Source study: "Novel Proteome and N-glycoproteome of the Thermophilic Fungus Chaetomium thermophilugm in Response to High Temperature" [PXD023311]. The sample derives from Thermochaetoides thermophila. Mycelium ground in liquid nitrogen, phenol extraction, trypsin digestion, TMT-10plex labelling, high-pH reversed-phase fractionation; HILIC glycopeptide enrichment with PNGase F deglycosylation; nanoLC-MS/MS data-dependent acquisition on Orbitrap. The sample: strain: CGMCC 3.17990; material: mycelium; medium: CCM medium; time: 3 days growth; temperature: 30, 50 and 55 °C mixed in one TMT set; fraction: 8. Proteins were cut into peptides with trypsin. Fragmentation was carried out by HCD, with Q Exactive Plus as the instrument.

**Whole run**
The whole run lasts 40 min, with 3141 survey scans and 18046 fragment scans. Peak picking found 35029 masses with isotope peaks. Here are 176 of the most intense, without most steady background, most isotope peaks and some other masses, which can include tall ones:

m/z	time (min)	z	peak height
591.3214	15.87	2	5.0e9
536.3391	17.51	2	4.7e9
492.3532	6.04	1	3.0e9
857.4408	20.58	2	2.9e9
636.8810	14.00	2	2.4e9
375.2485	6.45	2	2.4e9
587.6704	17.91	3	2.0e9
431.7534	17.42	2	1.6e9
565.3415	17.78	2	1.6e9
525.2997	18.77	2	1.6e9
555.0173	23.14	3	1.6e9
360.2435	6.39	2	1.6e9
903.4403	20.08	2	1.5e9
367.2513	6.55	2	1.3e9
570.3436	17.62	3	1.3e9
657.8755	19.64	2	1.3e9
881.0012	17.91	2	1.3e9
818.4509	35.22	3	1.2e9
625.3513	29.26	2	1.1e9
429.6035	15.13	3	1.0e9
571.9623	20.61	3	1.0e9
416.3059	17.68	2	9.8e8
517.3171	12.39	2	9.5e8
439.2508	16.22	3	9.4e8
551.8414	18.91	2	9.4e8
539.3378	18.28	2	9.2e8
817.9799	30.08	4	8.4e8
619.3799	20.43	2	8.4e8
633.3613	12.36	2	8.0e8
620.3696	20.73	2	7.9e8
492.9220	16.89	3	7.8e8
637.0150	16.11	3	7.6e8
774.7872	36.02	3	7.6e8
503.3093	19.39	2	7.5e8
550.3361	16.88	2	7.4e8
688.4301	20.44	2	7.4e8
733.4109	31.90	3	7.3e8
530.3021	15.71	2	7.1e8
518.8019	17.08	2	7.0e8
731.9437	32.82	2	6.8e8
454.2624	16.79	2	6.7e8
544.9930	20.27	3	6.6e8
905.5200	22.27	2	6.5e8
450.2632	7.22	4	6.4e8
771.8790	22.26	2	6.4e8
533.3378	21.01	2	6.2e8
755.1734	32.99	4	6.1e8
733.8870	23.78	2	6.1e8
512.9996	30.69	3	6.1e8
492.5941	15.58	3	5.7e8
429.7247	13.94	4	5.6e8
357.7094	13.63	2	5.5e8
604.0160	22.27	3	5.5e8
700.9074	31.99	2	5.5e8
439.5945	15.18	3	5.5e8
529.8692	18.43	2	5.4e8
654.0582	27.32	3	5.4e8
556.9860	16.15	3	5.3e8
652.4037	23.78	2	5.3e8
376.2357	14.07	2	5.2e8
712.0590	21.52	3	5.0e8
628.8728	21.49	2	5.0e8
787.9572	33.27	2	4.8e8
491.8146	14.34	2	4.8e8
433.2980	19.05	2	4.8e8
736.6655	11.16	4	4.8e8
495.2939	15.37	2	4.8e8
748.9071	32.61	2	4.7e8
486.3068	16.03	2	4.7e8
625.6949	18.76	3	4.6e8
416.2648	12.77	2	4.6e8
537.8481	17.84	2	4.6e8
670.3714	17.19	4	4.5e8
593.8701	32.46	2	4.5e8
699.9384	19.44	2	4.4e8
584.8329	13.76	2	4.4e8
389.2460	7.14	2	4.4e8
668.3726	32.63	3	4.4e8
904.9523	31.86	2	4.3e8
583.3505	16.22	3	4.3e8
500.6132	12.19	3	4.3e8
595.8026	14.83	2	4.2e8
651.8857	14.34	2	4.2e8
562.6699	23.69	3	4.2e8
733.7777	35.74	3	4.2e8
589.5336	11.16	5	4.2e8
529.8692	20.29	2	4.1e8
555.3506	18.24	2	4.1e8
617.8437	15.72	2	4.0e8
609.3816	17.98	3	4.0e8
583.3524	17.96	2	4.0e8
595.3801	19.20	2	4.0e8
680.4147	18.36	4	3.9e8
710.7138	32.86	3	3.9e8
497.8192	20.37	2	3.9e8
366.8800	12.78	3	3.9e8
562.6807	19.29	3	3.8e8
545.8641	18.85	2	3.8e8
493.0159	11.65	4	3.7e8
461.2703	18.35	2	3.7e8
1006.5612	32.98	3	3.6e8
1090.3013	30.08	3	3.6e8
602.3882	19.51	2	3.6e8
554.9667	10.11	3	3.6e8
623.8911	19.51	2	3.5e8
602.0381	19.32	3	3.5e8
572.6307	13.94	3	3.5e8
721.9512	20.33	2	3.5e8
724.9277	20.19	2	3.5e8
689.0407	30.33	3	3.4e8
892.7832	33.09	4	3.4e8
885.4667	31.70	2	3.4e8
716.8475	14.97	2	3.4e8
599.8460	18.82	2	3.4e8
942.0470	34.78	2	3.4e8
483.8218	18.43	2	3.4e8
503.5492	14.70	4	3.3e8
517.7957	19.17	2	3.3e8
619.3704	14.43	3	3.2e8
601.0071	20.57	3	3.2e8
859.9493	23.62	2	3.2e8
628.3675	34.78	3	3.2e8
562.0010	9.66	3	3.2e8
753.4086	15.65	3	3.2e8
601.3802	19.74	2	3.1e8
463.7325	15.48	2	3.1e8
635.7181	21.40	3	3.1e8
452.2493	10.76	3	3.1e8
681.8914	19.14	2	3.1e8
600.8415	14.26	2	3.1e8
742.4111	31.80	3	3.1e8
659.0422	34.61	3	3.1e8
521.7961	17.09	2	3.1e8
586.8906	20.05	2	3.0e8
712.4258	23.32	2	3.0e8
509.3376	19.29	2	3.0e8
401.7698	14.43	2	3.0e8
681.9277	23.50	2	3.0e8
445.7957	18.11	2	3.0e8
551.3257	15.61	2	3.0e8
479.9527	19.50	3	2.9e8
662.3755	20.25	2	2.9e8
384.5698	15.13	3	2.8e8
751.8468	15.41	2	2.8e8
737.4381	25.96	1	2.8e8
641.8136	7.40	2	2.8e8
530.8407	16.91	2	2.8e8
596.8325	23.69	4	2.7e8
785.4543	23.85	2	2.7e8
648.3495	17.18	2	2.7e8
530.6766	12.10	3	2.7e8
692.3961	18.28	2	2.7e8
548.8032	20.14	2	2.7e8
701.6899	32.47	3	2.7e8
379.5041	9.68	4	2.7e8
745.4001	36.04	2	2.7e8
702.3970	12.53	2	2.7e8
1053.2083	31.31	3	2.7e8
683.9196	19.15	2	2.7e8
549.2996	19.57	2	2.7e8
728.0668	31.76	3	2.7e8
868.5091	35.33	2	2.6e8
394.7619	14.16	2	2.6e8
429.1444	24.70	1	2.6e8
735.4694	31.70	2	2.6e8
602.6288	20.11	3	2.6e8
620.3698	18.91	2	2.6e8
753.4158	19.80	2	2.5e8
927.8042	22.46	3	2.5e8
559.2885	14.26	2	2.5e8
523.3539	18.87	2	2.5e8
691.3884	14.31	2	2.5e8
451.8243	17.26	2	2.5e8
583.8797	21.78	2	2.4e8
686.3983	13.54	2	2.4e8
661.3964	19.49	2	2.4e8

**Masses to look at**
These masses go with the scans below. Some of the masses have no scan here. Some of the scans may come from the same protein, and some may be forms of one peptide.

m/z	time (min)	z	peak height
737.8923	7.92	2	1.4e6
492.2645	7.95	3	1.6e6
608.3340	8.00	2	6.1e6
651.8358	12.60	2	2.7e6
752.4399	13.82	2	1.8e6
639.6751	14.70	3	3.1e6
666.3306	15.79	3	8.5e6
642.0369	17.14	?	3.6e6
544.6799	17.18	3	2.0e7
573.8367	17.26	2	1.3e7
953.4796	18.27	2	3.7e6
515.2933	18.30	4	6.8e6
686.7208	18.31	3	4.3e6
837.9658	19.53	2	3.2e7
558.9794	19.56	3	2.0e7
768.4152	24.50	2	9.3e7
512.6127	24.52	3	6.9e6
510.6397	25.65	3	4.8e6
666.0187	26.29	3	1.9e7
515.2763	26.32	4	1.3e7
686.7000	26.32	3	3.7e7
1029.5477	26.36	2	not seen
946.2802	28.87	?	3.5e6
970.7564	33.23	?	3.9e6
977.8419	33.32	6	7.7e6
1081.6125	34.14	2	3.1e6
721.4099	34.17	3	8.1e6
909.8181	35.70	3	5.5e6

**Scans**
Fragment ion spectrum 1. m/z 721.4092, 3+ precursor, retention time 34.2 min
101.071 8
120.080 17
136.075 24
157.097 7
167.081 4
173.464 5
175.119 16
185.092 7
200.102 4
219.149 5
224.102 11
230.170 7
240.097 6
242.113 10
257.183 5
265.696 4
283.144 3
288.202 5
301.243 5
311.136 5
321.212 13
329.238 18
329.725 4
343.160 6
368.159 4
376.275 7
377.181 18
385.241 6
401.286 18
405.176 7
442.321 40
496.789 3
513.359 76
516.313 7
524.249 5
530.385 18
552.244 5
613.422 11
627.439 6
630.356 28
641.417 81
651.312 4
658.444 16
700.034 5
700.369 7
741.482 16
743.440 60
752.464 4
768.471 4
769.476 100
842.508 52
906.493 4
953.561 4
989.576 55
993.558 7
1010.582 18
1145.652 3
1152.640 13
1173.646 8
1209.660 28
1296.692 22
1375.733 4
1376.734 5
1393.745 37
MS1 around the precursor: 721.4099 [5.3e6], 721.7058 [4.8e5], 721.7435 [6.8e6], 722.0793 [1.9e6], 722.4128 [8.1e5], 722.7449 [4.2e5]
Peak identities: 101.071 = Imm-Q; 120.080 = Imm-F; 136.075 = Imm-Y; 157.097 = PS-CO internal; 167.081 = PS-H2O internal; 175.119 = y1; 185.092 = PS internal; 200.102 = AQ internal; 224.102 = PSG-H2O internal; 230.170 = whole tag; 242.113 = PSG internal; 283.144 = YF-CO internal; 288.202 = y2; 301.243 = a1; 311.136 = YF internal; 329.238 = b1; 343.160 = LND internal; 368.159 = GYF internal; 401.286 = y3; 405.176 = PSGY internal; 442.321 = b2; 513.359 = b3; 516.313 = y4; 552.244 = PSGYF internal; 613.422 = a4; 630.356 = y5; 641.417 = b4; 651.312 = PSGYFV internal; 741.482 = a5; 743.440 = y6; 769.476 = b5; 842.508 = y7; 953.561 = b7; 989.576 = y8; 993.558 = b8-NH3; 1010.582 = b8; 1145.652 = a9; 1152.640 = y9; 1173.646 = b9; 1209.660 = y10; 1296.692 = y11; 1375.733 = y12-H2O; 1376.734 = y12-H2O isotope; 1393.745 = y12
Candidate peptides: {"(tmt)-VLAQQPSGYFVLNDILR": "99%"}
From: Uncharacterized protein (CTHT_0025970, G0S697, Chaetomium thermophilum)

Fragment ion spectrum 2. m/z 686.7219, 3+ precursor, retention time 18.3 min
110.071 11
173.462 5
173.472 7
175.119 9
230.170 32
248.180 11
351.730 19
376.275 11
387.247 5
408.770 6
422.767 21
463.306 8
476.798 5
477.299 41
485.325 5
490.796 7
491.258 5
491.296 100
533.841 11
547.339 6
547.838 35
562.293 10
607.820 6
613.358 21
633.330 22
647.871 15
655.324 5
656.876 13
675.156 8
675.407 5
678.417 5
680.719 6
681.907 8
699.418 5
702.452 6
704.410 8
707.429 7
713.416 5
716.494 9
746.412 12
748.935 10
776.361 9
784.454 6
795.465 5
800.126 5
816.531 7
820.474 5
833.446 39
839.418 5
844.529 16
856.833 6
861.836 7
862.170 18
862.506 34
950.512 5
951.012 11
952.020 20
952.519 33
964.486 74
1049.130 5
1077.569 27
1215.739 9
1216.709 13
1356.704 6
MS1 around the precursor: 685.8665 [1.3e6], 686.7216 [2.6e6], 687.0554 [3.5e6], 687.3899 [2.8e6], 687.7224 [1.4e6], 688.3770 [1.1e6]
Peak identities: 110.071 = Imm-H; 175.119 = y1; 230.170 = whole tag; 351.730 = b2(2+); 387.247 = b3(2+); 422.767 = b4(2+); 491.258 = y5; 491.296 = b5(2+); 547.838 = b6(2+); 562.293 = y6; 607.820 = y12(2+); 613.358 = b7(2+); 633.330 = y7; 647.871 = b8-H2O(2+); 656.876 = b8(2+); 680.719 = precursor-H2O(3+); 702.452 = b2; 704.410 = b9-H2O(2+); 713.416 = b9(2+); 746.412 = y8; 748.935 = b10(2+); 784.454 = b11(2+); 816.531 = a4; 833.446 = y9; 844.529 = b4; 964.486 = y10; 1077.569 = y11; 1356.704 = y14
Candidate peptides: {"(tmt)-K(tmt)DAAHIMSLAAASGTR": "99%"}
From: 6-phosphogluconate dehydrogenase NADP-binding domain-containing protein (CTHT_0032980, G0S5H5, Chaetomium thermophilum)

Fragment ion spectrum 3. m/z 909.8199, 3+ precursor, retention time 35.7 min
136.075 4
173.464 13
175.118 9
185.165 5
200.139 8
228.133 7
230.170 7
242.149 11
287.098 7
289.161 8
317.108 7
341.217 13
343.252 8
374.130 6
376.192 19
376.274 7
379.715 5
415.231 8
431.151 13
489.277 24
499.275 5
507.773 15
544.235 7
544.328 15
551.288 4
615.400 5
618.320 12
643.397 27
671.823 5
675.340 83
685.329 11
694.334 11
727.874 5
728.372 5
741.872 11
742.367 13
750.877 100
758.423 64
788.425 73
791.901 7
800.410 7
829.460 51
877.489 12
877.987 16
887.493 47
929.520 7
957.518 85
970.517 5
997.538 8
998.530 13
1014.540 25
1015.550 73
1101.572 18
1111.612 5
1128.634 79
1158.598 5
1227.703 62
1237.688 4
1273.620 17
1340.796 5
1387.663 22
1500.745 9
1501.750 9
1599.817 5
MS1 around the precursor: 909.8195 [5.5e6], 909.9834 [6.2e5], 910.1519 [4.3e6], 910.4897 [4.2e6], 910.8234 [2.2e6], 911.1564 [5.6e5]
Peak identities: 175.118 = y1; 200.139 = NI-CO internal; 228.133 = NI internal; 230.170 = whole tag; 242.149 = IQ internal; 287.098 = GDN internal; 289.161 = y2; 317.108 = GSGD internal; 341.217 = VIQ internal; 343.252 = b1; 374.130 = SGDN internal; 376.192 = y3; 489.277 = y4; 499.275 = y9-H2O(2+); 544.328 = b3; 615.400 = a4; 618.320 = y5; 643.397 = b4; 675.340 = y6; 758.423 = b5; 788.425 = y7; 829.460 = b6; 887.493 = y8; 929.520 = a7; 957.518 = b7; 997.538 = y9-H2O; 998.530 = y9-NH3; 1014.540 = b8; 1015.550 = y9; 1101.572 = b9; 1111.612 = y10-NH3; 1128.634 = y10; 1158.598 = b10; 1227.703 = y11; 1273.620 = b11; 1340.796 = y12; 1387.663 = b12; 1500.745 = b13; 1501.750 = b13 isotope; 1599.817 = b14
Candidate peptides: {"(tmt)-ISNVDAQGSGDNIVIQVIGEISNR": "99%"}
From: Uncharacterized protein (CTHT_0025970, G0S697, Chaetomium thermophilum)

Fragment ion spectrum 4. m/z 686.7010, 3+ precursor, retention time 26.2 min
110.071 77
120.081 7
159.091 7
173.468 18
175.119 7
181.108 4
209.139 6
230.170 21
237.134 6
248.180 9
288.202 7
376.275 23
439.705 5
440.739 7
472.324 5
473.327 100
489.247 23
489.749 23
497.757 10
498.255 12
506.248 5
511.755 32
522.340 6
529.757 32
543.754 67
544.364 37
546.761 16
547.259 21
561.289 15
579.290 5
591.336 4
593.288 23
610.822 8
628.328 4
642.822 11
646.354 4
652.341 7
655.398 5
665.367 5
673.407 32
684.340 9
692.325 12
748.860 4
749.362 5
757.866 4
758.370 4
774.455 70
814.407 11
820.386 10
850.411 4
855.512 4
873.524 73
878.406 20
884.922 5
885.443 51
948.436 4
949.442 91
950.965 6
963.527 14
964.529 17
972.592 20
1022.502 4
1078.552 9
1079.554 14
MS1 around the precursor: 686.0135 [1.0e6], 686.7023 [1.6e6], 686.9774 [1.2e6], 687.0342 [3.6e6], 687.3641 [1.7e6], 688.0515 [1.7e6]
Peak identities: 110.071 = Imm-H; 159.091 = Imm-W; 209.139 = HV-CO internal; 230.170 = whole tag; 237.134 = HV internal; 376.275 = y1; 473.327 = y2; 506.248 = b2; 543.754 = b6(2+); 544.364 = y3; 593.288 = b7(2+); 628.328 = b3-CH4SO; 642.822 = b8(2+); 655.398 = y4-H2O; 665.367 = precursor-CH4SO(3+); 673.407 = y4; 684.340 = b9-H2O(2+); 692.325 = b3; 748.860 = b10-H2O(2+); 749.362 = b10-H2O(2+) isotope; 757.866 = b10(2+); 758.370 = b10(2+) isotope; 774.455 = y5; 814.407 = b4-CH4SO; 850.411 = a4; 855.512 = y6-H2O; 873.524 = y6; 878.406 = b4; 885.443 = b5-CH4SO; 949.442 = b5; 972.592 = y7; 1022.502 = b6-CH4SO
Candidate peptides: {"(tmt)-M(ox)EWWAHVVTEAPK(tmt)": "99%"}
From: Nuclear movement protein nudC (CTHT_0060780, G0SF47, Chaetomium thermophilum)

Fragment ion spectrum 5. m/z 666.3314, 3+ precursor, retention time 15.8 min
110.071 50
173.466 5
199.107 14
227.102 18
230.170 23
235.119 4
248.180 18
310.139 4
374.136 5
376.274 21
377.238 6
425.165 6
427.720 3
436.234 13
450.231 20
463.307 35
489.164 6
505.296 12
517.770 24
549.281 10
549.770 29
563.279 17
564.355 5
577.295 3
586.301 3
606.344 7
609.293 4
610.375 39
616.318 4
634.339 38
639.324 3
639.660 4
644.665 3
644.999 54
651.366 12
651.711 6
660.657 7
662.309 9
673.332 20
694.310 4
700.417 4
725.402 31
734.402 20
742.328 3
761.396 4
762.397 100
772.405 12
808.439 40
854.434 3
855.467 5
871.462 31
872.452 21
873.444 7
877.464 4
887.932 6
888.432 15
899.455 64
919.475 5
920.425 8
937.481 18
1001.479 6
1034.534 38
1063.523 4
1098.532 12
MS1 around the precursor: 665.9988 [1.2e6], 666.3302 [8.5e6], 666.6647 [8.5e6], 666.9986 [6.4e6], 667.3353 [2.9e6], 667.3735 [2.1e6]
Peak identities: 110.071 = Imm-H; 199.107 = PE-CO internal; 227.102 = PE internal; 230.170 = whole tag; 235.119 = HP internal; 374.136 = PEM(ox) internal; 376.274 = y1; 377.238 = b1; 427.720 = y5-H2O(2+); 450.231 = b5(2+); 463.307 = y2; 489.164 = PEM(ox)D internal; 505.296 = b2; 517.770 = y7-CH4SO(2+); 549.770 = y7(2+); 563.279 = b7(2+); 606.344 = a3; 609.293 = y8-H2O(2+); 610.375 = y3; 634.339 = b3; 644.999 = precursor-CH4SO(3+); 660.657 = precursor-NH3(3+); 694.310 = b9(2+); 725.402 = y4; 734.402 = a4; 762.397 = b4; 808.439 = y5-CH4SO; 854.434 = y5-H2O; 871.462 = a5; 899.455 = b5; 937.481 = y6-CH4SO; 1001.479 = y6; 1034.534 = y7-CH4SO; 1098.532 = y7
Candidate peptides: {"(tmt)-FQEQHPEM(ox)DFSK(tmt)": "99%"}
From: Nuclear movement protein nudC (CTHT_0060780, G0SF47, Chaetomium thermophilum)

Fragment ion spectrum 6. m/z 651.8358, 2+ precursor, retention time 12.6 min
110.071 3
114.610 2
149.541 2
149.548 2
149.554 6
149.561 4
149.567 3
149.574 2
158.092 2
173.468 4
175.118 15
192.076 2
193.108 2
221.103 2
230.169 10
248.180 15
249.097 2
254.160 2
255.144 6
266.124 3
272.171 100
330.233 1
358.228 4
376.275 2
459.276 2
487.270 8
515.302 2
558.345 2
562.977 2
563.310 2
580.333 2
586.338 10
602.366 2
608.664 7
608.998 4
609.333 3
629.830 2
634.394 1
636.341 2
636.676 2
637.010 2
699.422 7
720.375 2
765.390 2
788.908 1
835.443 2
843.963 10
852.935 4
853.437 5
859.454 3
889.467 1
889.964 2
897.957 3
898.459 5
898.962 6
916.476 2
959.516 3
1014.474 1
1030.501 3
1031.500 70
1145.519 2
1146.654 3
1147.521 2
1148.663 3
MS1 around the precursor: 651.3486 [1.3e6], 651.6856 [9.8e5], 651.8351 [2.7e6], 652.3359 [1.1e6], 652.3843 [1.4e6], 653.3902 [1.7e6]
Peak identities: 158.092 = y1-NH3; 175.118 = y1; 230.169 = whole tag; 254.160 = y2-H2O; 255.144 = y2-NH3; 272.171 = y2; 330.233 = a1; 358.228 = b1; 459.276 = a2; 487.270 = b2; 558.345 = a3; 586.338 = b3; 699.422 = b4; 859.454 = b5; 898.459 = b6-H2O; 916.476 = b6; 1014.474 = b7-NH3; 1031.500 = b7
Candidate peptides: {"(tmt)-QEVLC(cam)GDPR": "98%"}
From: Elongator complex protein 1 (CTHT_0013680, G0S1I1, Chaetomium thermophilum)

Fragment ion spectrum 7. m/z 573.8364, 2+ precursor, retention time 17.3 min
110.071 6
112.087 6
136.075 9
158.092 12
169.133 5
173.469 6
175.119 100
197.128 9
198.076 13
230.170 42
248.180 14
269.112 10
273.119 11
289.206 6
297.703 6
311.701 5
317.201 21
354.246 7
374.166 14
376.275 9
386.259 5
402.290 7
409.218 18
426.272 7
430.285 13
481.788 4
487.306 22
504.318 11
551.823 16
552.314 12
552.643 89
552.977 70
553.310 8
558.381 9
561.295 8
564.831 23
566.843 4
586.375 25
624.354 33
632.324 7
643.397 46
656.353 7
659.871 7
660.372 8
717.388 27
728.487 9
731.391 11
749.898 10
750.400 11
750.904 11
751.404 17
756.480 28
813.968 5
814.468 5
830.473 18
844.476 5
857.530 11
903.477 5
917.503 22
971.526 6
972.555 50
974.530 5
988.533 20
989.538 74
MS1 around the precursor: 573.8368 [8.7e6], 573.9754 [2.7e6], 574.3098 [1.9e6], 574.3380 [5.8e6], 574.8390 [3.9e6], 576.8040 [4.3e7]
Peak identities: 112.087 = Imm-R-NH3; 158.092 = y1-NH3; 175.119 = y1; 230.170 = whole tag; 273.119 = y2-NH3; 289.206 = a1; 317.201 = b1; 374.166 = y3-NH3; 402.290 = a2; 430.285 = b2; 487.306 = b3; 558.381 = a4; 561.295 = y5; 564.831 = precursor-H2O(2+); 586.375 = b4; 643.397 = b5; 660.372 = y6; 717.388 = y7; 728.487 = a6; 756.480 = b6; 830.473 = y8; 857.530 = b7; 972.555 = b8
Candidate peptides: {"(tmt)-SIGVGLTDR": "99%"}
From: Putative complex I protein (CTHT_0011940, G0S110, Chaetomium thermophilum)

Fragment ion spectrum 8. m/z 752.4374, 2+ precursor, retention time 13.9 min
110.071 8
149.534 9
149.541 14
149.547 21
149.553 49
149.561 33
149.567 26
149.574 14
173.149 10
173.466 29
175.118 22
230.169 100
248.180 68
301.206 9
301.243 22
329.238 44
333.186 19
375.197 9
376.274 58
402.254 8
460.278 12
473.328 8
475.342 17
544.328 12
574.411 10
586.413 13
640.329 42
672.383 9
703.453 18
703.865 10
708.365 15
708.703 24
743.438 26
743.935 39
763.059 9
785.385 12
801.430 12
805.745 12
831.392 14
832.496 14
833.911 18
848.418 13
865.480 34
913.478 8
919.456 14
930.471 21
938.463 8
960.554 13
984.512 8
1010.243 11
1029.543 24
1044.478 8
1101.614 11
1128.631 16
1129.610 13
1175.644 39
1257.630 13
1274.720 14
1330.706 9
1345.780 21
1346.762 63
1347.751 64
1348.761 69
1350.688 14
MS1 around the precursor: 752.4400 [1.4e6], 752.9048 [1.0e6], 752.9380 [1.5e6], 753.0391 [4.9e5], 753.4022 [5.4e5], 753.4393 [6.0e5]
Peak identities: 230.169 = whole tag; 301.243 = a1; 329.238 = b1; 376.274 = y1; 475.342 = y2; 544.328 = b3; 574.411 = y3; 672.383 = b4; 703.453 = y4; 743.438 = precursor-H2O(2+); 743.935 = precursor-NH3(2+); 801.430 = b5; 832.496 = y5; 930.471 = b6; 960.554 = y6; 1029.543 = b7; 1175.644 = y8
Candidate peptides: {"(tmt)-VSQQEEVVK(tmt)": "99%"}
From: Protein EFR3 (CTHT_0008180, G0RZZ6, Chaetomium thermophilum)

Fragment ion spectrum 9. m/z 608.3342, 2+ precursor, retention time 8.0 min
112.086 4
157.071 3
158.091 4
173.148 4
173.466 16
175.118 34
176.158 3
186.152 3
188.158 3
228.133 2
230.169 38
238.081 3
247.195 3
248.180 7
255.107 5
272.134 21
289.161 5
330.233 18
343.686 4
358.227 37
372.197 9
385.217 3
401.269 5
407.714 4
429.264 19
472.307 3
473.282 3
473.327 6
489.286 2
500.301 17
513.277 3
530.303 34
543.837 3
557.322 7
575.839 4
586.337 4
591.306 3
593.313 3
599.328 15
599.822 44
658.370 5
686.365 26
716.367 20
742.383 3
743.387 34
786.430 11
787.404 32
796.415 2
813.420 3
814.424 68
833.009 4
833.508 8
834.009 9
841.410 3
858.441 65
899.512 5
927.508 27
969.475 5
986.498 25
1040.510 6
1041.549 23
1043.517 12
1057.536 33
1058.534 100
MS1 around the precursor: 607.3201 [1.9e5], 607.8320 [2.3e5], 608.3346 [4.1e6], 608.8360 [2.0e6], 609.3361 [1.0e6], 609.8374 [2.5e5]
Peak identities: 112.086 = Imm-R-NH3; 158.091 = y1-NH3; 175.118 = y1; 228.133 = IN internal; 230.169 = whole tag; 272.134 = y2-NH3; 289.161 = y2; 330.233 = a1; 358.227 = b1; 385.217 = y3-NH3; 401.269 = a2; 429.264 = b2; 472.307 = a3; 473.282 = y4; 500.301 = b3; 513.277 = y5-NH3; 530.303 = y5; 557.322 = b4; 599.328 = precursor-H2O(2+); 599.822 = precursor-NH3(2+); 658.370 = a5; 686.365 = b5; 716.367 = y7; 743.387 = b6; 786.430 = a7; 787.404 = y8; 796.415 = b7-H2O; 814.424 = b7; 841.410 = y9-NH3; 858.441 = y9; 899.512 = a8; 927.508 = b8; 1041.549 = b9
Candidate peptides: {"(tmt)-QAAGEGAINR": "99%"}
From: Importin subunit alpha (CTHT_0052900, G0SDT2, Chaetomium thermophilum)

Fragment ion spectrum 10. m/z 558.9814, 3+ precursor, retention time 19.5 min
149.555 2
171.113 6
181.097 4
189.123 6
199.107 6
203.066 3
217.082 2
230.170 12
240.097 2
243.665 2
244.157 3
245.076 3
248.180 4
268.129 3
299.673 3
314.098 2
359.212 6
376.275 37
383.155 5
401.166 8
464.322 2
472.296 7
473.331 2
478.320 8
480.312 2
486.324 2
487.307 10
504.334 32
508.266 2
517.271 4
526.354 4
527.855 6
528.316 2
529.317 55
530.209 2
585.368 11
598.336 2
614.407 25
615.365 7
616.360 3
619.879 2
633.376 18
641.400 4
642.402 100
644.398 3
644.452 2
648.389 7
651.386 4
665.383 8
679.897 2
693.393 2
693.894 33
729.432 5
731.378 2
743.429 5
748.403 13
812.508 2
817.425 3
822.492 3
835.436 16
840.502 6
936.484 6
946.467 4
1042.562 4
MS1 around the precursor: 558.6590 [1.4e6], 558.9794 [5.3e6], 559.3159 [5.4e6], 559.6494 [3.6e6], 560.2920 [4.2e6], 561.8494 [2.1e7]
Peak identities: 171.113 = LG internal; 181.097 = PT-H2O internal; 199.107 = PT internal; 203.066 = SD internal; 217.082 = DE-CO internal; 230.170 = whole tag; 244.157 = y2-NH3(2+); 245.076 = DE internal; 359.212 = b1; 376.275 = y1; 401.166 = PTSD internal; 472.296 = b2; 486.324 = y2-H2O; 487.307 = y2-NH3; 504.334 = y2; 508.266 = y7-H2O(2+); 517.271 = y7(2+); 529.317 = b3; 530.209 = PTSDE internal; 614.407 = a4; 615.365 = y3-H2O; 633.376 = y3; 642.402 = b4; 731.378 = y4-NH3; 748.403 = y4; 812.508 = a6; 817.425 = y5-H2O; 822.492 = b6-H2O; 835.436 = y5; 840.502 = b6; 936.484 = y6; 1042.562 = b8
Candidate peptides: {"(tmt)-ELGLPTSDEQK(tmt)": "99%"}
From: Nuclear movement protein nudC (CTHT_0060780, G0SF47, Chaetomium thermophilum)

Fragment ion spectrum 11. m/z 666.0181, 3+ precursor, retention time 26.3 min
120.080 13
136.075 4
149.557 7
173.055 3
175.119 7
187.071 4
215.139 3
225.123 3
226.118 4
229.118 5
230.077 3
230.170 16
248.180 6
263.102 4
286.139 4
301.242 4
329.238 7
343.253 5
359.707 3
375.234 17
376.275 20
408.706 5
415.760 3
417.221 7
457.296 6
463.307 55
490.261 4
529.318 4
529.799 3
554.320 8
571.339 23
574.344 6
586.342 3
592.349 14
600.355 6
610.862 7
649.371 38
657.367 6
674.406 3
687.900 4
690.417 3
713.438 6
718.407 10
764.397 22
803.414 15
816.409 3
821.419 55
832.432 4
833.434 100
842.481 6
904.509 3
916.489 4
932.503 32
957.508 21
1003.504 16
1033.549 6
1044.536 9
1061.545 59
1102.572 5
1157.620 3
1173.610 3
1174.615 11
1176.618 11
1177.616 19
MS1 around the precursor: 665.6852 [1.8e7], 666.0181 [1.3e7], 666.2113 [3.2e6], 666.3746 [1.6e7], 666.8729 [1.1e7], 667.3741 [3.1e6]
Peak identities: 120.080 = Imm-F; 173.055 = GD internal; 187.071 = GE internal; 229.118 = VE internal; 230.077 = GDG internal; 230.170 = whole tag; 263.102 = FD internal; 286.139 = LGD internal; 343.253 = b1; 376.275 = y1; 457.296 = b2; 463.307 = y2; 571.339 = b3; 574.344 = y3-H2O; 592.349 = y3; 649.371 = y4; 690.417 = a4; 718.407 = b4; 764.397 = y5; 803.414 = y6-H2O; 816.409 = b5-NH3; 821.419 = y6; 833.434 = b5; 904.509 = a6; 916.489 = y7-H2O; 932.503 = b6; 1033.549 = a7; 1061.545 = b7
Candidate peptides: {"(tmt)-LNNFDVELGDGESK(tmt) at M+1": "99%"}
From: asparagine--tRNA ligase (CTHT_0069950, G0SHG6, Chaetomium thermophilum)

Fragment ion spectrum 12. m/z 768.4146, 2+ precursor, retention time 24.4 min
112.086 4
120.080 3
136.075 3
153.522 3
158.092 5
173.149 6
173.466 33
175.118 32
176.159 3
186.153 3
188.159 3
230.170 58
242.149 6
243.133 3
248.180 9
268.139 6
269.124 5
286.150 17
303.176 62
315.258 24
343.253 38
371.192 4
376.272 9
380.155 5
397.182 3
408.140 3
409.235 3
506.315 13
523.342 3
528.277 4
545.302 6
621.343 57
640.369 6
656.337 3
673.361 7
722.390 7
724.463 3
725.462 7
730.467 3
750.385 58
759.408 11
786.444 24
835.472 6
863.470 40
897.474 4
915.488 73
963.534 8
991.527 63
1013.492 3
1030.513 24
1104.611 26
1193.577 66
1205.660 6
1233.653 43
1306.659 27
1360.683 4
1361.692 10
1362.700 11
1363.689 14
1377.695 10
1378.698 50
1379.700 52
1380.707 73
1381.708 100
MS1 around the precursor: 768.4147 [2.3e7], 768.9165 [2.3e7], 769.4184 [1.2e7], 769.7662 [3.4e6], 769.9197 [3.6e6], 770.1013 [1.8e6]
Peak identities: 112.086 = Imm-R-NH3; 136.075 = Imm-Y; 158.092 = y1-NH3; 175.118 = y1; 230.170 = whole tag; 242.149 = LQ internal; 243.133 = EL internal; 286.150 = y2-NH3; 303.176 = y2; 315.258 = a1; 343.253 = b1; 371.192 = ELQ internal; 408.140 = YDE internal; 506.315 = b2; 528.277 = y4-NH3; 545.302 = y4; 621.343 = b3; 656.337 = y5-NH3; 673.361 = y5; 722.390 = a4; 750.385 = b4; 759.408 = precursor-H2O(2+); 786.444 = y6; 835.472 = a5; 863.470 = b5; 897.474 = y7-H2O; 915.488 = y7; 963.534 = a6; 991.527 = b6; 1013.492 = y8-NH3; 1030.513 = y8; 1104.611 = b7; 1193.577 = y9; 1205.660 = a8; 1233.653 = b8
Candidate peptides: {"(tmt)-LYDELQLEQR": "99%"}
From: Putative farnesyl pyrophosphate protein (CTHT_0028580, G0S7R8, Chaetomium thermophilum)

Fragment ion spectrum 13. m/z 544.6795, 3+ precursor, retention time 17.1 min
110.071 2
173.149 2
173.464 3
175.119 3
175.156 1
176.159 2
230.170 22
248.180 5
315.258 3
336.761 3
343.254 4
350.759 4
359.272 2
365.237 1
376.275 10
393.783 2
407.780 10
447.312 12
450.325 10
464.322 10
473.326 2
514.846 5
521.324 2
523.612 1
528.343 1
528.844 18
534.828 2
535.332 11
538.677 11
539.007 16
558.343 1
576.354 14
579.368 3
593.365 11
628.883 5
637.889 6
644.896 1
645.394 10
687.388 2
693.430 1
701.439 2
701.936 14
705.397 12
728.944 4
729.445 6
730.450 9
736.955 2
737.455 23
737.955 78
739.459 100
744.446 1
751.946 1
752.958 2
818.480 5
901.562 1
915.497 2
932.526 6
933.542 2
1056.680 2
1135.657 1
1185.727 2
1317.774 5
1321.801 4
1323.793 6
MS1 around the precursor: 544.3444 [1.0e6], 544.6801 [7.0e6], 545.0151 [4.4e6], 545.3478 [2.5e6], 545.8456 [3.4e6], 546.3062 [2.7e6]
Peak identities: 230.170 = whole tag; 315.258 = a1; 343.254 = b1; 350.759 = b2(2+); 376.275 = y1; 407.780 = b3(2+); 447.312 = y2; 464.322 = b4(2+); 528.844 = b5(2+); 538.677 = precursor-H2O(3+); 539.007 = precursor-NH3(3+); 558.343 = y3-H2O; 576.354 = y3; 593.365 = b6(2+); 628.883 = b7(2+); 645.394 = y7(2+); 687.388 = y4-H2O; 705.397 = y4; 818.480 = y5; 915.497 = y6-NH3; 932.526 = y6; 1056.680 = b5; 1185.727 = b6
Candidate peptides: {"(tmt)-LK(tmt)NLEEAK(tmt)": "99%"}
From: asparagine--tRNA ligase (CTHT_0069950, G0SHG6, Chaetomium thermophilum)

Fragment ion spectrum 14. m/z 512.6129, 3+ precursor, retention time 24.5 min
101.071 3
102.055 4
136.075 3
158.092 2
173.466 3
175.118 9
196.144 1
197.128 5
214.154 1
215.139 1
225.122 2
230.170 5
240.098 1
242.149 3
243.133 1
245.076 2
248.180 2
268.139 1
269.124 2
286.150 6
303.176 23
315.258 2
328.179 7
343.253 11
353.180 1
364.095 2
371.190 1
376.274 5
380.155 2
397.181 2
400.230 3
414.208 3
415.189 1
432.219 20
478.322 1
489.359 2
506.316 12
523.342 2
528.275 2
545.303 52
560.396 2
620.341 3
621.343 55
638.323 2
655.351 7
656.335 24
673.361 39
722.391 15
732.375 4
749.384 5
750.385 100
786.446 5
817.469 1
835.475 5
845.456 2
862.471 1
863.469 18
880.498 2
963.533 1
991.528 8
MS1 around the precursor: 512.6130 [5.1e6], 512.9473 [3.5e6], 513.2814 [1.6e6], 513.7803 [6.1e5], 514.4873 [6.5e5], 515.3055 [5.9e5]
The same neutral mass as scan 12, in a different charge state and at about the same time. Recurring here: scan 12's b4, b5, b6, y1, y2, y4, y5 and y6.
Peak identities: 101.071 = Imm-Q; 102.055 = Imm-E; 136.075 = Imm-Y; 158.092 = y1-NH3; 175.118 = y1; 214.154 = LQ-CO internal; 215.139 = EL-CO internal; 225.122 = EL-H2O internal; 230.170 = whole tag; 242.149 = LQ internal; 243.133 = EL internal; 245.076 = DE internal; 286.150 = y2-NH3; 303.176 = y2; 315.258 = a1; 328.179 = y5-H2O(2+); 343.253 = b1; 353.180 = ELQ-H2O internal; 371.190 = ELQ internal; 414.208 = y3-H2O; 415.189 = y3-NH3; 432.219 = y3; 478.322 = a2; 506.316 = b2; 528.275 = y4-NH3; 545.303 = y4; 621.343 = b3; 655.351 = y5-H2O; 656.335 = y5-NH3; 673.361 = y5; 722.391 = a4; 732.375 = b4-H2O; 750.385 = b4; 786.446 = y6; 835.475 = a5; 845.456 = b5-H2O; 863.469 = b5; 963.533 = a6; 991.528 = b6
Candidate peptides: {"(tmt)-LYDELQLEQR": "99%"}
From: Putative farnesyl pyrophosphate protein (CTHT_0028580, G0S7R8, Chaetomium thermophilum)

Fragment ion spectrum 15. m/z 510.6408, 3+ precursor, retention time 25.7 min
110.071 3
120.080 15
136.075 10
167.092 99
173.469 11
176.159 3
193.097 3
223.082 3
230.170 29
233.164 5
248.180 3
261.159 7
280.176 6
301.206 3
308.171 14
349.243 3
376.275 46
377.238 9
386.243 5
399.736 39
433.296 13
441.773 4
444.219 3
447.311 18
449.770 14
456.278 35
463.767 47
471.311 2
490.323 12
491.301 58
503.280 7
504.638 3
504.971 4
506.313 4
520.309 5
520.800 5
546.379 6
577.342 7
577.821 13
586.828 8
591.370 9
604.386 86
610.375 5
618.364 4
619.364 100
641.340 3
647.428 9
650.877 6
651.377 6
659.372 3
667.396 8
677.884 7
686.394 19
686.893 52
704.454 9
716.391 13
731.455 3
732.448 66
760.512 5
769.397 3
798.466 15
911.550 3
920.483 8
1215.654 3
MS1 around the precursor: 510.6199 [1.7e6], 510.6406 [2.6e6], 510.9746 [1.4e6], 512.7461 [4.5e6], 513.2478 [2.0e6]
Peak identities: 110.071 = Imm-H; 120.080 = Imm-F; 230.170 = whole tag; 280.176 = IH(cam)-CO internal; 308.171 = IH(cam) internal; 349.243 = a1; 376.275 = y1; 377.238 = b1; 399.736 = y4(2+); 456.278 = y5(2+); 463.767 = b5(2+); 490.323 = b2; 491.301 = y2; 504.638 = precursor-H2O(3+); 504.971 = precursor-H2O(3+) isotope; 520.309 = b6(2+); 520.800 = y6(2+); 577.342 = y7(2+); 577.821 = b7(2+); 591.370 = a3; 604.386 = y3; 619.364 = b3; 704.454 = a4; 732.448 = b4; 798.466 = y4; 911.550 = y5
Candidate peptides: {"(tmt)-FIEIH(cam)LDK(tmt)": "90%"}
From: Nuclear movement protein nudC (CTHT_0060780, G0SF47, Chaetomium thermophilum)

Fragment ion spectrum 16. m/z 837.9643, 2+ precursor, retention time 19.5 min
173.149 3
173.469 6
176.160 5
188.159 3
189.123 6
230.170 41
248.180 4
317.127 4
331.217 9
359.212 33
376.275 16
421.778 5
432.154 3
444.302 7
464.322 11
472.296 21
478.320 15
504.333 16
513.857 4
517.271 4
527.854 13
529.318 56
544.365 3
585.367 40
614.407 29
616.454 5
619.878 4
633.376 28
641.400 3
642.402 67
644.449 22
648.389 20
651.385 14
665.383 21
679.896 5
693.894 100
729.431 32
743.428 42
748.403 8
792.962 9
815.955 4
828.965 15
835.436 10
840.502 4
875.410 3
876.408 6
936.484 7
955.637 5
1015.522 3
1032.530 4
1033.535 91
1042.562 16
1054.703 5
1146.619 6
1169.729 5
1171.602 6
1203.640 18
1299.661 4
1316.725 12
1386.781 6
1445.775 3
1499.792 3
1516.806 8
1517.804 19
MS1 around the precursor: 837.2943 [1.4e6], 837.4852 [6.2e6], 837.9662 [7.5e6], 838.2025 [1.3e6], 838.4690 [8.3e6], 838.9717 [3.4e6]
Same neutral mass as scan 10, at another charge and at about the same time. Shared peaks include that scan's b8, y1, y2, y3, y4, y5, y6 and y7(2+).
Peak identities: 230.170 = whole tag; 331.217 = a1; 359.212 = b1; 376.275 = y1; 444.302 = a2; 472.296 = b2; 504.333 = y2; 517.271 = y7(2+); 529.318 = b3; 614.407 = a4; 633.376 = y3; 642.402 = b4; 748.403 = y4; 828.965 = precursor-H2O(2+); 835.436 = y5; 840.502 = b6; 936.484 = y6; 1015.522 = y7-H2O; 1033.535 = y7; 1042.562 = b8; 1146.619 = y8; 1171.602 = b9; 1203.640 = y9; 1299.661 = b10; 1316.725 = y10
Candidate peptides: {"(tmt)-ELGLPTSDEQK(tmt)": "99%"}
From: Nuclear movement protein nudC (CTHT_0060780, G0SF47, Chaetomium thermophilum)

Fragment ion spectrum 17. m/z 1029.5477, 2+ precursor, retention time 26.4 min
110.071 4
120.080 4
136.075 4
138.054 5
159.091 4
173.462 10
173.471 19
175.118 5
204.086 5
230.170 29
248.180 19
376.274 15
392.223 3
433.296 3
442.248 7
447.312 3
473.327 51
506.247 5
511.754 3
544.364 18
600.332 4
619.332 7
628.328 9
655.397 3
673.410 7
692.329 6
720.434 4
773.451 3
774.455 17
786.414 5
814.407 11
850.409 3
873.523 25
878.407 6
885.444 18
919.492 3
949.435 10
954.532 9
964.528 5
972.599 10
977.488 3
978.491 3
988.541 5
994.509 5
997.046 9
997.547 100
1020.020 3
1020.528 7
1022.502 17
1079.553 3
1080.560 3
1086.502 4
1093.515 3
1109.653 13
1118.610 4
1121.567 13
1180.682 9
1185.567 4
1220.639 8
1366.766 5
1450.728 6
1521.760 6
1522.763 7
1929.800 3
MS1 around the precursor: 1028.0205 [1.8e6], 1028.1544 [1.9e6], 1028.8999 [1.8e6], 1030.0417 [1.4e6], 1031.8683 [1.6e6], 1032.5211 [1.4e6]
Same neutral mass as scan 4, at another charge and at about the same time. Recurring here: scan 4's b5, y1, y2, y3, y4, y5, y6 and y7.
Peak identities: 110.071 = Imm-H; 159.091 = Imm-W; 230.170 = whole tag; 376.274 = y1; 442.248 = b2-CH4SO; 473.327 = y2; 506.247 = b2; 544.364 = y3; 628.328 = b3-CH4SO; 655.397 = y4-H2O; 673.410 = y4; 692.329 = b3; 774.455 = y5; 814.407 = b4-CH4SO; 850.409 = a4; 873.523 = y6; 878.407 = b4; 885.444 = b5-CH4SO; 949.435 = b5; 972.599 = y7; 997.547 = precursor-CH4SO(2+); 1020.528 = precursor-H2O(2+); 1022.502 = b6-CH4SO; 1086.502 = b6; 1109.653 = y8; 1121.567 = b7-CH4SO; 1180.682 = y9; 1185.567 = b7; 1220.639 = b8-CH4SO; 1366.766 = y10; 1450.728 = b10-CH4SO; 1521.760 = b11-CH4SO; 1522.763 = b11-CH4SO isotope
Candidate peptides: {"(tmt)-M(ox)EWWAHVVTEAPK(tmt)": "99%"}
From: Nuclear movement protein nudC (CTHT_0060780, G0SF47, Chaetomium thermophilum)

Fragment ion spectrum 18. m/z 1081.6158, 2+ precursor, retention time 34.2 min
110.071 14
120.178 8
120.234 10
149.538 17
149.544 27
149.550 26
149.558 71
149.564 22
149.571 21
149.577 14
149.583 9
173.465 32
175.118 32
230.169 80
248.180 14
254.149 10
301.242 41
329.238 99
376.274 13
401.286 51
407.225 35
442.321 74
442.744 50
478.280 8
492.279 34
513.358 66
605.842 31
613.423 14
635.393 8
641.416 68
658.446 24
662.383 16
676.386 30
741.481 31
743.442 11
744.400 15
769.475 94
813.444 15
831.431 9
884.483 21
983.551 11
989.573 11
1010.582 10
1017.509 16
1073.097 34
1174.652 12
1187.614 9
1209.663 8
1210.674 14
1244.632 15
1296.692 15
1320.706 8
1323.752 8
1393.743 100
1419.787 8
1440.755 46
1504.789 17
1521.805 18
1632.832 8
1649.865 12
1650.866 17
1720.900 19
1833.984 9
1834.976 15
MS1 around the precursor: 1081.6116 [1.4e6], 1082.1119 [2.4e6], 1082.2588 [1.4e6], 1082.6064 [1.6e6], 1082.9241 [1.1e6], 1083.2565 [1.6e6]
The same neutral mass as scan 1, in a different charge state and at about the same time. Recurring here: scan 1's b8, y1, y3, y6, y8, y10, y11 and y12.
Peak identities: 175.118 = y1; 230.169 = whole tag; 301.242 = a1; 329.238 = b1; 401.286 = y3; 442.321 = b2; 513.358 = b3; 613.423 = a4; 641.416 = b4; 741.481 = a5; 743.442 = y6; 769.475 = b5; 989.573 = y8; 1010.582 = b8; 1073.097 = precursor-NH3(2+); 1209.663 = y10; 1296.692 = y11; 1320.706 = b10; 1393.743 = y12; 1419.787 = b11; 1521.805 = y13; 1632.832 = y14-NH3; 1649.865 = y14; 1650.866 = y14 isotope; 1720.900 = y15; 1833.984 = y16; 1834.976 = y16 isotope
Candidate peptides: {"(tmt)-VLAQQPSGYFVLNDILR": "90%"}
From: Uncharacterized protein (CTHT_0025970, G0S697, Chaetomium thermophilum)

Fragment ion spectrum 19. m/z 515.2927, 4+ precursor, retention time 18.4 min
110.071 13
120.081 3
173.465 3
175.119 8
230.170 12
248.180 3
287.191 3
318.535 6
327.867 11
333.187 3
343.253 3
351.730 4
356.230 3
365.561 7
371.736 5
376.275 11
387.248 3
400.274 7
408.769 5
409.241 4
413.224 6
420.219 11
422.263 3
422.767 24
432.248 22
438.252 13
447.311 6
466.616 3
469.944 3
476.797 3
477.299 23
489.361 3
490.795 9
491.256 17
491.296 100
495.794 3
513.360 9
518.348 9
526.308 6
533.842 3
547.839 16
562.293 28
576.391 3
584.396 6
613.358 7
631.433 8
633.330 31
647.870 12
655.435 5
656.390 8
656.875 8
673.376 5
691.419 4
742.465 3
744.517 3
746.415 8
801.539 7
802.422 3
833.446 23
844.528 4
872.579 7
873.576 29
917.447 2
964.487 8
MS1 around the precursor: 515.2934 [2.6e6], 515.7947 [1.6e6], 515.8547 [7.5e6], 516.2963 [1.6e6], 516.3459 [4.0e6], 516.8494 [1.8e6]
Same neutral mass as scan 2, at another charge and at about the same time. The peaks in common include that scan's b8(2+), y1, y5, y6, y7, y8, y9 and y10.
Peak identities: 110.071 = Imm-H; 175.119 = y1; 230.170 = whole tag; 327.867 = b5(3+); 333.187 = y3; 351.730 = b2(2+); 365.561 = b6(3+); 387.248 = b3(2+); 409.241 = b7(3+); 420.219 = y4; 422.767 = b4(2+); 438.252 = b8(3+); 491.256 = y5; 491.296 = b5(2+); 547.839 = b6(2+); 562.293 = y6; 613.358 = b7(2+); 633.330 = y7; 647.870 = b8-H2O(2+); 656.875 = b8(2+); 746.415 = y8; 833.446 = y9; 844.528 = b4; 964.487 = y10
Candidate peptides: {"(tmt)-K(tmt)DAAHIMSLAAASGTR": "99%"}
From: 6-phosphogluconate dehydrogenase NADP-binding domain-containing protein (CTHT_0032980, G0S5H5, Chaetomium thermophilum)

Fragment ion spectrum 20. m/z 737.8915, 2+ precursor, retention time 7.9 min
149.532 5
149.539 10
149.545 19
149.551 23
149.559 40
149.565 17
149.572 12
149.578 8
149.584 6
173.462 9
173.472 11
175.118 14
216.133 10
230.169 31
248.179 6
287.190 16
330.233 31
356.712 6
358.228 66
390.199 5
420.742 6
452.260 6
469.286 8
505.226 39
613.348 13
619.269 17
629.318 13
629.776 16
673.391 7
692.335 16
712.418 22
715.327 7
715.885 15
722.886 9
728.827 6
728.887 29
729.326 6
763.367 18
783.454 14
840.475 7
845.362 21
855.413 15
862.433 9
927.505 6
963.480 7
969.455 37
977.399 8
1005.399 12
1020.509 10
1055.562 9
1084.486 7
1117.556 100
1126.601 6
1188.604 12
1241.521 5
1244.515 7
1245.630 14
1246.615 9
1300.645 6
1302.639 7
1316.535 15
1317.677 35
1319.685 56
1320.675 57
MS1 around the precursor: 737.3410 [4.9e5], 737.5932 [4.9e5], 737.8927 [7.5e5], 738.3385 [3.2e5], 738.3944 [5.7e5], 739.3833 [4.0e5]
Peak identities: 175.118 = y1; 230.169 = whole tag; 287.190 = b1; 330.233 = a2; 358.228 = b2; 613.348 = b5; 692.335 = y7; 712.418 = b6; 728.887 = precursor-H2O(2+); 763.367 = y8; 783.454 = b7; 840.475 = b8; 862.433 = y9; 927.505 = b9; 963.480 = y10; 1020.509 = y11; 1055.562 = b10; 1117.556 = y12; 1126.601 = b11
Candidate peptides: {"(tmt)-GAPGTVAGSQASSR": "99%"}
From: Elongator complex protein 1 (CTHT_0013680, G0S1I1, Chaetomium thermophilum)

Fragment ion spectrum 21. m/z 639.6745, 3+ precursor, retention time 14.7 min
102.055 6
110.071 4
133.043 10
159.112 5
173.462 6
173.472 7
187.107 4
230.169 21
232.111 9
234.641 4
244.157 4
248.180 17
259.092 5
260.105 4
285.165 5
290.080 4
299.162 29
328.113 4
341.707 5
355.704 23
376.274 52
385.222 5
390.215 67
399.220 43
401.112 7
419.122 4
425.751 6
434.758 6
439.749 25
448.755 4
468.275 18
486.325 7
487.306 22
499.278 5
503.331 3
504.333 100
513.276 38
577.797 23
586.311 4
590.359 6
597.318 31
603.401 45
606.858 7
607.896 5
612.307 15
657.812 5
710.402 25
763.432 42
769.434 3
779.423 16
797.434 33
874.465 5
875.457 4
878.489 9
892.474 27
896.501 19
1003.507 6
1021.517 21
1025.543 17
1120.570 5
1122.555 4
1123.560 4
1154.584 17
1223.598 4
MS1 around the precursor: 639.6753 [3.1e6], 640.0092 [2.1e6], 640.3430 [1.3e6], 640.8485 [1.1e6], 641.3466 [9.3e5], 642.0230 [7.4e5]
Peak identities: 102.055 = Imm-E; 110.071 = Imm-H; 133.043 = Imm-C(cam); 159.112 = SV-CO internal; 187.107 = SV internal; 230.169 = whole tag; 232.111 = C(cam)V-CO internal; 234.641 = b2(2+); 244.157 = y2-NH3(2+); 259.092 = EE internal; 260.105 = C(cam)V internal; 290.080 = EC(cam) internal; 299.162 = b3(2+); 355.704 = b4(2+); 376.274 = y1; 390.215 = b5-H2O(2+); 399.220 = b5(2+); 401.112 = EEC(cam)-H2O internal; 419.122 = EEC(cam) internal; 439.749 = b6-H2O(2+); 448.755 = b6(2+); 468.275 = b2; 486.325 = y2-H2O; 487.306 = y2-NH3; 504.333 = y2; 513.276 = b7(2+); 577.797 = b8(2+); 597.318 = b3; 603.401 = y3; 657.812 = b9(2+); 710.402 = b4; 763.432 = y4; 769.434 = a5; 779.423 = b5-H2O; 797.434 = b5; 874.465 = y5-H2O; 878.489 = b6-H2O; 892.474 = y5; 896.501 = b6; 1003.507 = y6-H2O; 1021.517 = y6; 1025.543 = b7; 1154.584 = b8
Candidate peptides: {"(tmt)-THELSVEEC(cam)VQK(tmt)": "99%"}
From: Adenylyl-sulfate kinase (CTHT_0059340, G0SEQ6, Chaetomium thermophilum)

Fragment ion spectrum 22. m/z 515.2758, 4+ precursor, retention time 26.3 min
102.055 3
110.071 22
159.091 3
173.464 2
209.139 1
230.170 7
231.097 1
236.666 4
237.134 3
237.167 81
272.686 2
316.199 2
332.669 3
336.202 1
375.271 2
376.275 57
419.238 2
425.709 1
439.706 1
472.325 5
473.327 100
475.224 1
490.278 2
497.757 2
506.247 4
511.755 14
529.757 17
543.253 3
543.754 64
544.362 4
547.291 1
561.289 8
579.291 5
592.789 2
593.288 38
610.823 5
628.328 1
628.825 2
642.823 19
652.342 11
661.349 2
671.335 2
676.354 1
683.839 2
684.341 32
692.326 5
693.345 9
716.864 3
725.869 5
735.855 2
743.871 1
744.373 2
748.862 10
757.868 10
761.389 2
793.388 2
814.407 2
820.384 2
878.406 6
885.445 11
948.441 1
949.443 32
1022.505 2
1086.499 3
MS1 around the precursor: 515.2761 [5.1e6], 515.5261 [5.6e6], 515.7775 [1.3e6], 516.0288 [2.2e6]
The same neutral mass as scan 17, at another charge and at about the same time. Recurring here: scan 17's b2, b3, b4, b5, b6, y1, y2 and y3.
Peak identities: 102.055 = Imm-E; 110.071 = Imm-H; 159.091 = Imm-W; 209.139 = HV-CO internal; 230.170 = whole tag; 231.097 = TE internal; 237.134 = HV internal; 237.167 = y2(2+); 272.686 = y3(2+); 336.202 = HVV internal; 376.275 = y1; 473.327 = y2; 506.247 = b2; 543.754 = b6(2+); 544.362 = y3; 593.288 = b7(2+); 628.328 = b3-CH4SO; 642.823 = b8(2+); 684.341 = b9-H2O(2+); 692.326 = b3; 693.345 = b9(2+); 748.862 = b10-H2O(2+); 757.868 = b10(2+); 793.388 = b11(2+); 814.407 = b4-CH4SO; 878.406 = b4; 885.445 = b5-CH4SO; 949.443 = b5; 1022.505 = b6-CH4SO; 1086.499 = b6
Candidate peptides: {"(tmt)-M(ox)EWWAHVVTEAPK(tmt)": "99%"}
From: Nuclear movement protein nudC (CTHT_0060780, G0SF47, Chaetomium thermophilum)

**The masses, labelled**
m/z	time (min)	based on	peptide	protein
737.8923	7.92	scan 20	(tmt)-GAPGTVAGSQASSR	Elongator complex protein 1 (G0S1I1)
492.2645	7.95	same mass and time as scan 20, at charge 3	(tmt)-GAPGTVAGSQASSR	Elongator complex protein 1 (G0S1I1)
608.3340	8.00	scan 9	(tmt)-QAAGEGAINR	Importin subunit alpha (G0SDT2)
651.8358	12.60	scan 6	(tmt)-QEVLC(cam)GDPR	Elongator complex protein 1 (G0S1I1)
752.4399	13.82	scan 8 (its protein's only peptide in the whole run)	(tmt)-VSQQEEVVK(tmt)	Protein EFR3 (G0RZZ6) (rests on one peptide)
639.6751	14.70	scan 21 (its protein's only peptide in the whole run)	(tmt)-THELSVEEC(cam)VQK(tmt)	Adenylyl-sulfate kinase (G0SEQ6) (rests on one peptide)
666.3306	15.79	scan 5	(tmt)-FQEQHPEM(ox)DFSK(tmt)	Nuclear movement protein nudC (G0SF47)
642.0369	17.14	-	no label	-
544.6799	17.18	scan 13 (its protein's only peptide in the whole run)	(tmt)-LK(tmt)NLEEAK(tmt)	asparagine--tRNA ligase (G0SHG6) (rests on one peptide)
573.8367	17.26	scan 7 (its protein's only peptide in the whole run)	(tmt)-SIGVGLTDR	Putative complex I protein (G0S110) (rests on one peptide)
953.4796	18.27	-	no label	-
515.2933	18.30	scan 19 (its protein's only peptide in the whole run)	(tmt)-K(tmt)DAAHIMSLAAASGTR	6-phosphogluconate dehydrogenase NADP-binding domain-containing protein (G0S5H5) (rests on one peptide)
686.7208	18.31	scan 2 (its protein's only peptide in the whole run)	(tmt)-K(tmt)DAAHIMSLAAASGTR	6-phosphogluconate dehydrogenase NADP-binding domain-containing protein (G0S5H5) (rests on one peptide)
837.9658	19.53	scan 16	(tmt)-ELGLPTSDEQK(tmt)	Nuclear movement protein nudC (G0SF47)
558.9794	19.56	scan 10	(tmt)-ELGLPTSDEQK(tmt)	Nuclear movement protein nudC (G0SF47)
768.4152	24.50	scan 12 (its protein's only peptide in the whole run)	(tmt)-LYDELQLEQR	Putative farnesyl pyrophosphate protein (G0S7R8) (rests on one peptide)
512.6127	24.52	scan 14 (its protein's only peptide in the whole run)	(tmt)-LYDELQLEQR	Putative farnesyl pyrophosphate protein (G0S7R8) (rests on one peptide)
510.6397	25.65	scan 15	(tmt)-FIEIH(cam)LDK(tmt)	Nuclear movement protein nudC (G0SF47)
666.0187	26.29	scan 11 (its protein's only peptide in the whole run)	(tmt)-LNNFDVELGDGESK(tmt) at M+1	asparagine--tRNA ligase (G0SHG6) (rests on one peptide)
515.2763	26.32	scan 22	(tmt)-M(ox)EWWAHVVTEAPK(tmt)	Nuclear movement protein nudC (G0SF47)
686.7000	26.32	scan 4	(tmt)-M(ox)EWWAHVVTEAPK(tmt)	Nuclear movement protein nudC (G0SF47)
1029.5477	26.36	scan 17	(tmt)-M(ox)EWWAHVVTEAPK(tmt)	Nuclear movement protein nudC (G0SF47)
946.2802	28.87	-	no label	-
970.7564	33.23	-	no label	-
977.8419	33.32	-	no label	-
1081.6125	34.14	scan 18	(tmt)-VLAQQPSGYFVLNDILR	Uncharacterized protein (G0S697)
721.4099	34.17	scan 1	(tmt)-VLAQQPSGYFVLNDILR	Uncharacterized protein (G0S697)
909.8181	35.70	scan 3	(tmt)-ISNVDAQGSGDNIVIQVIGEISNR	Uncharacterized protein (G0S697)

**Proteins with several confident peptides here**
- Scans 1, 3 and 18: 2 peptides of Uncharacterized protein (CTHT_0025970, G0S697, Chaetomium thermophilum). These scans cover residues 105-128 and 140-156 of its 530 residues.
- Scans 4, 5, 10, 15, 16, 17 and 22: 4 peptides of Nuclear movement protein nudC (CTHT_0060780, G0SF47, Chaetomium thermophilum). These scans cover residues 121-128, 132-144, 179-189 and 197-208 of its 212 residues.
- Scans 6 and 20: 2 peptides of Elongator complex protein 1 (CTHT_0013680, G0S1I1, Chaetomium thermophilum). These scans cover residues 365-373 and 1171-1184 of its 1329 residues.
- Scans 11 and 13: 2 peptides of asparagine--tRNA ligase (CTHT_0069950, G0SHG6, Chaetomium thermophilum). These scans cover residues 117-124 and 142-155 of its 587 residues.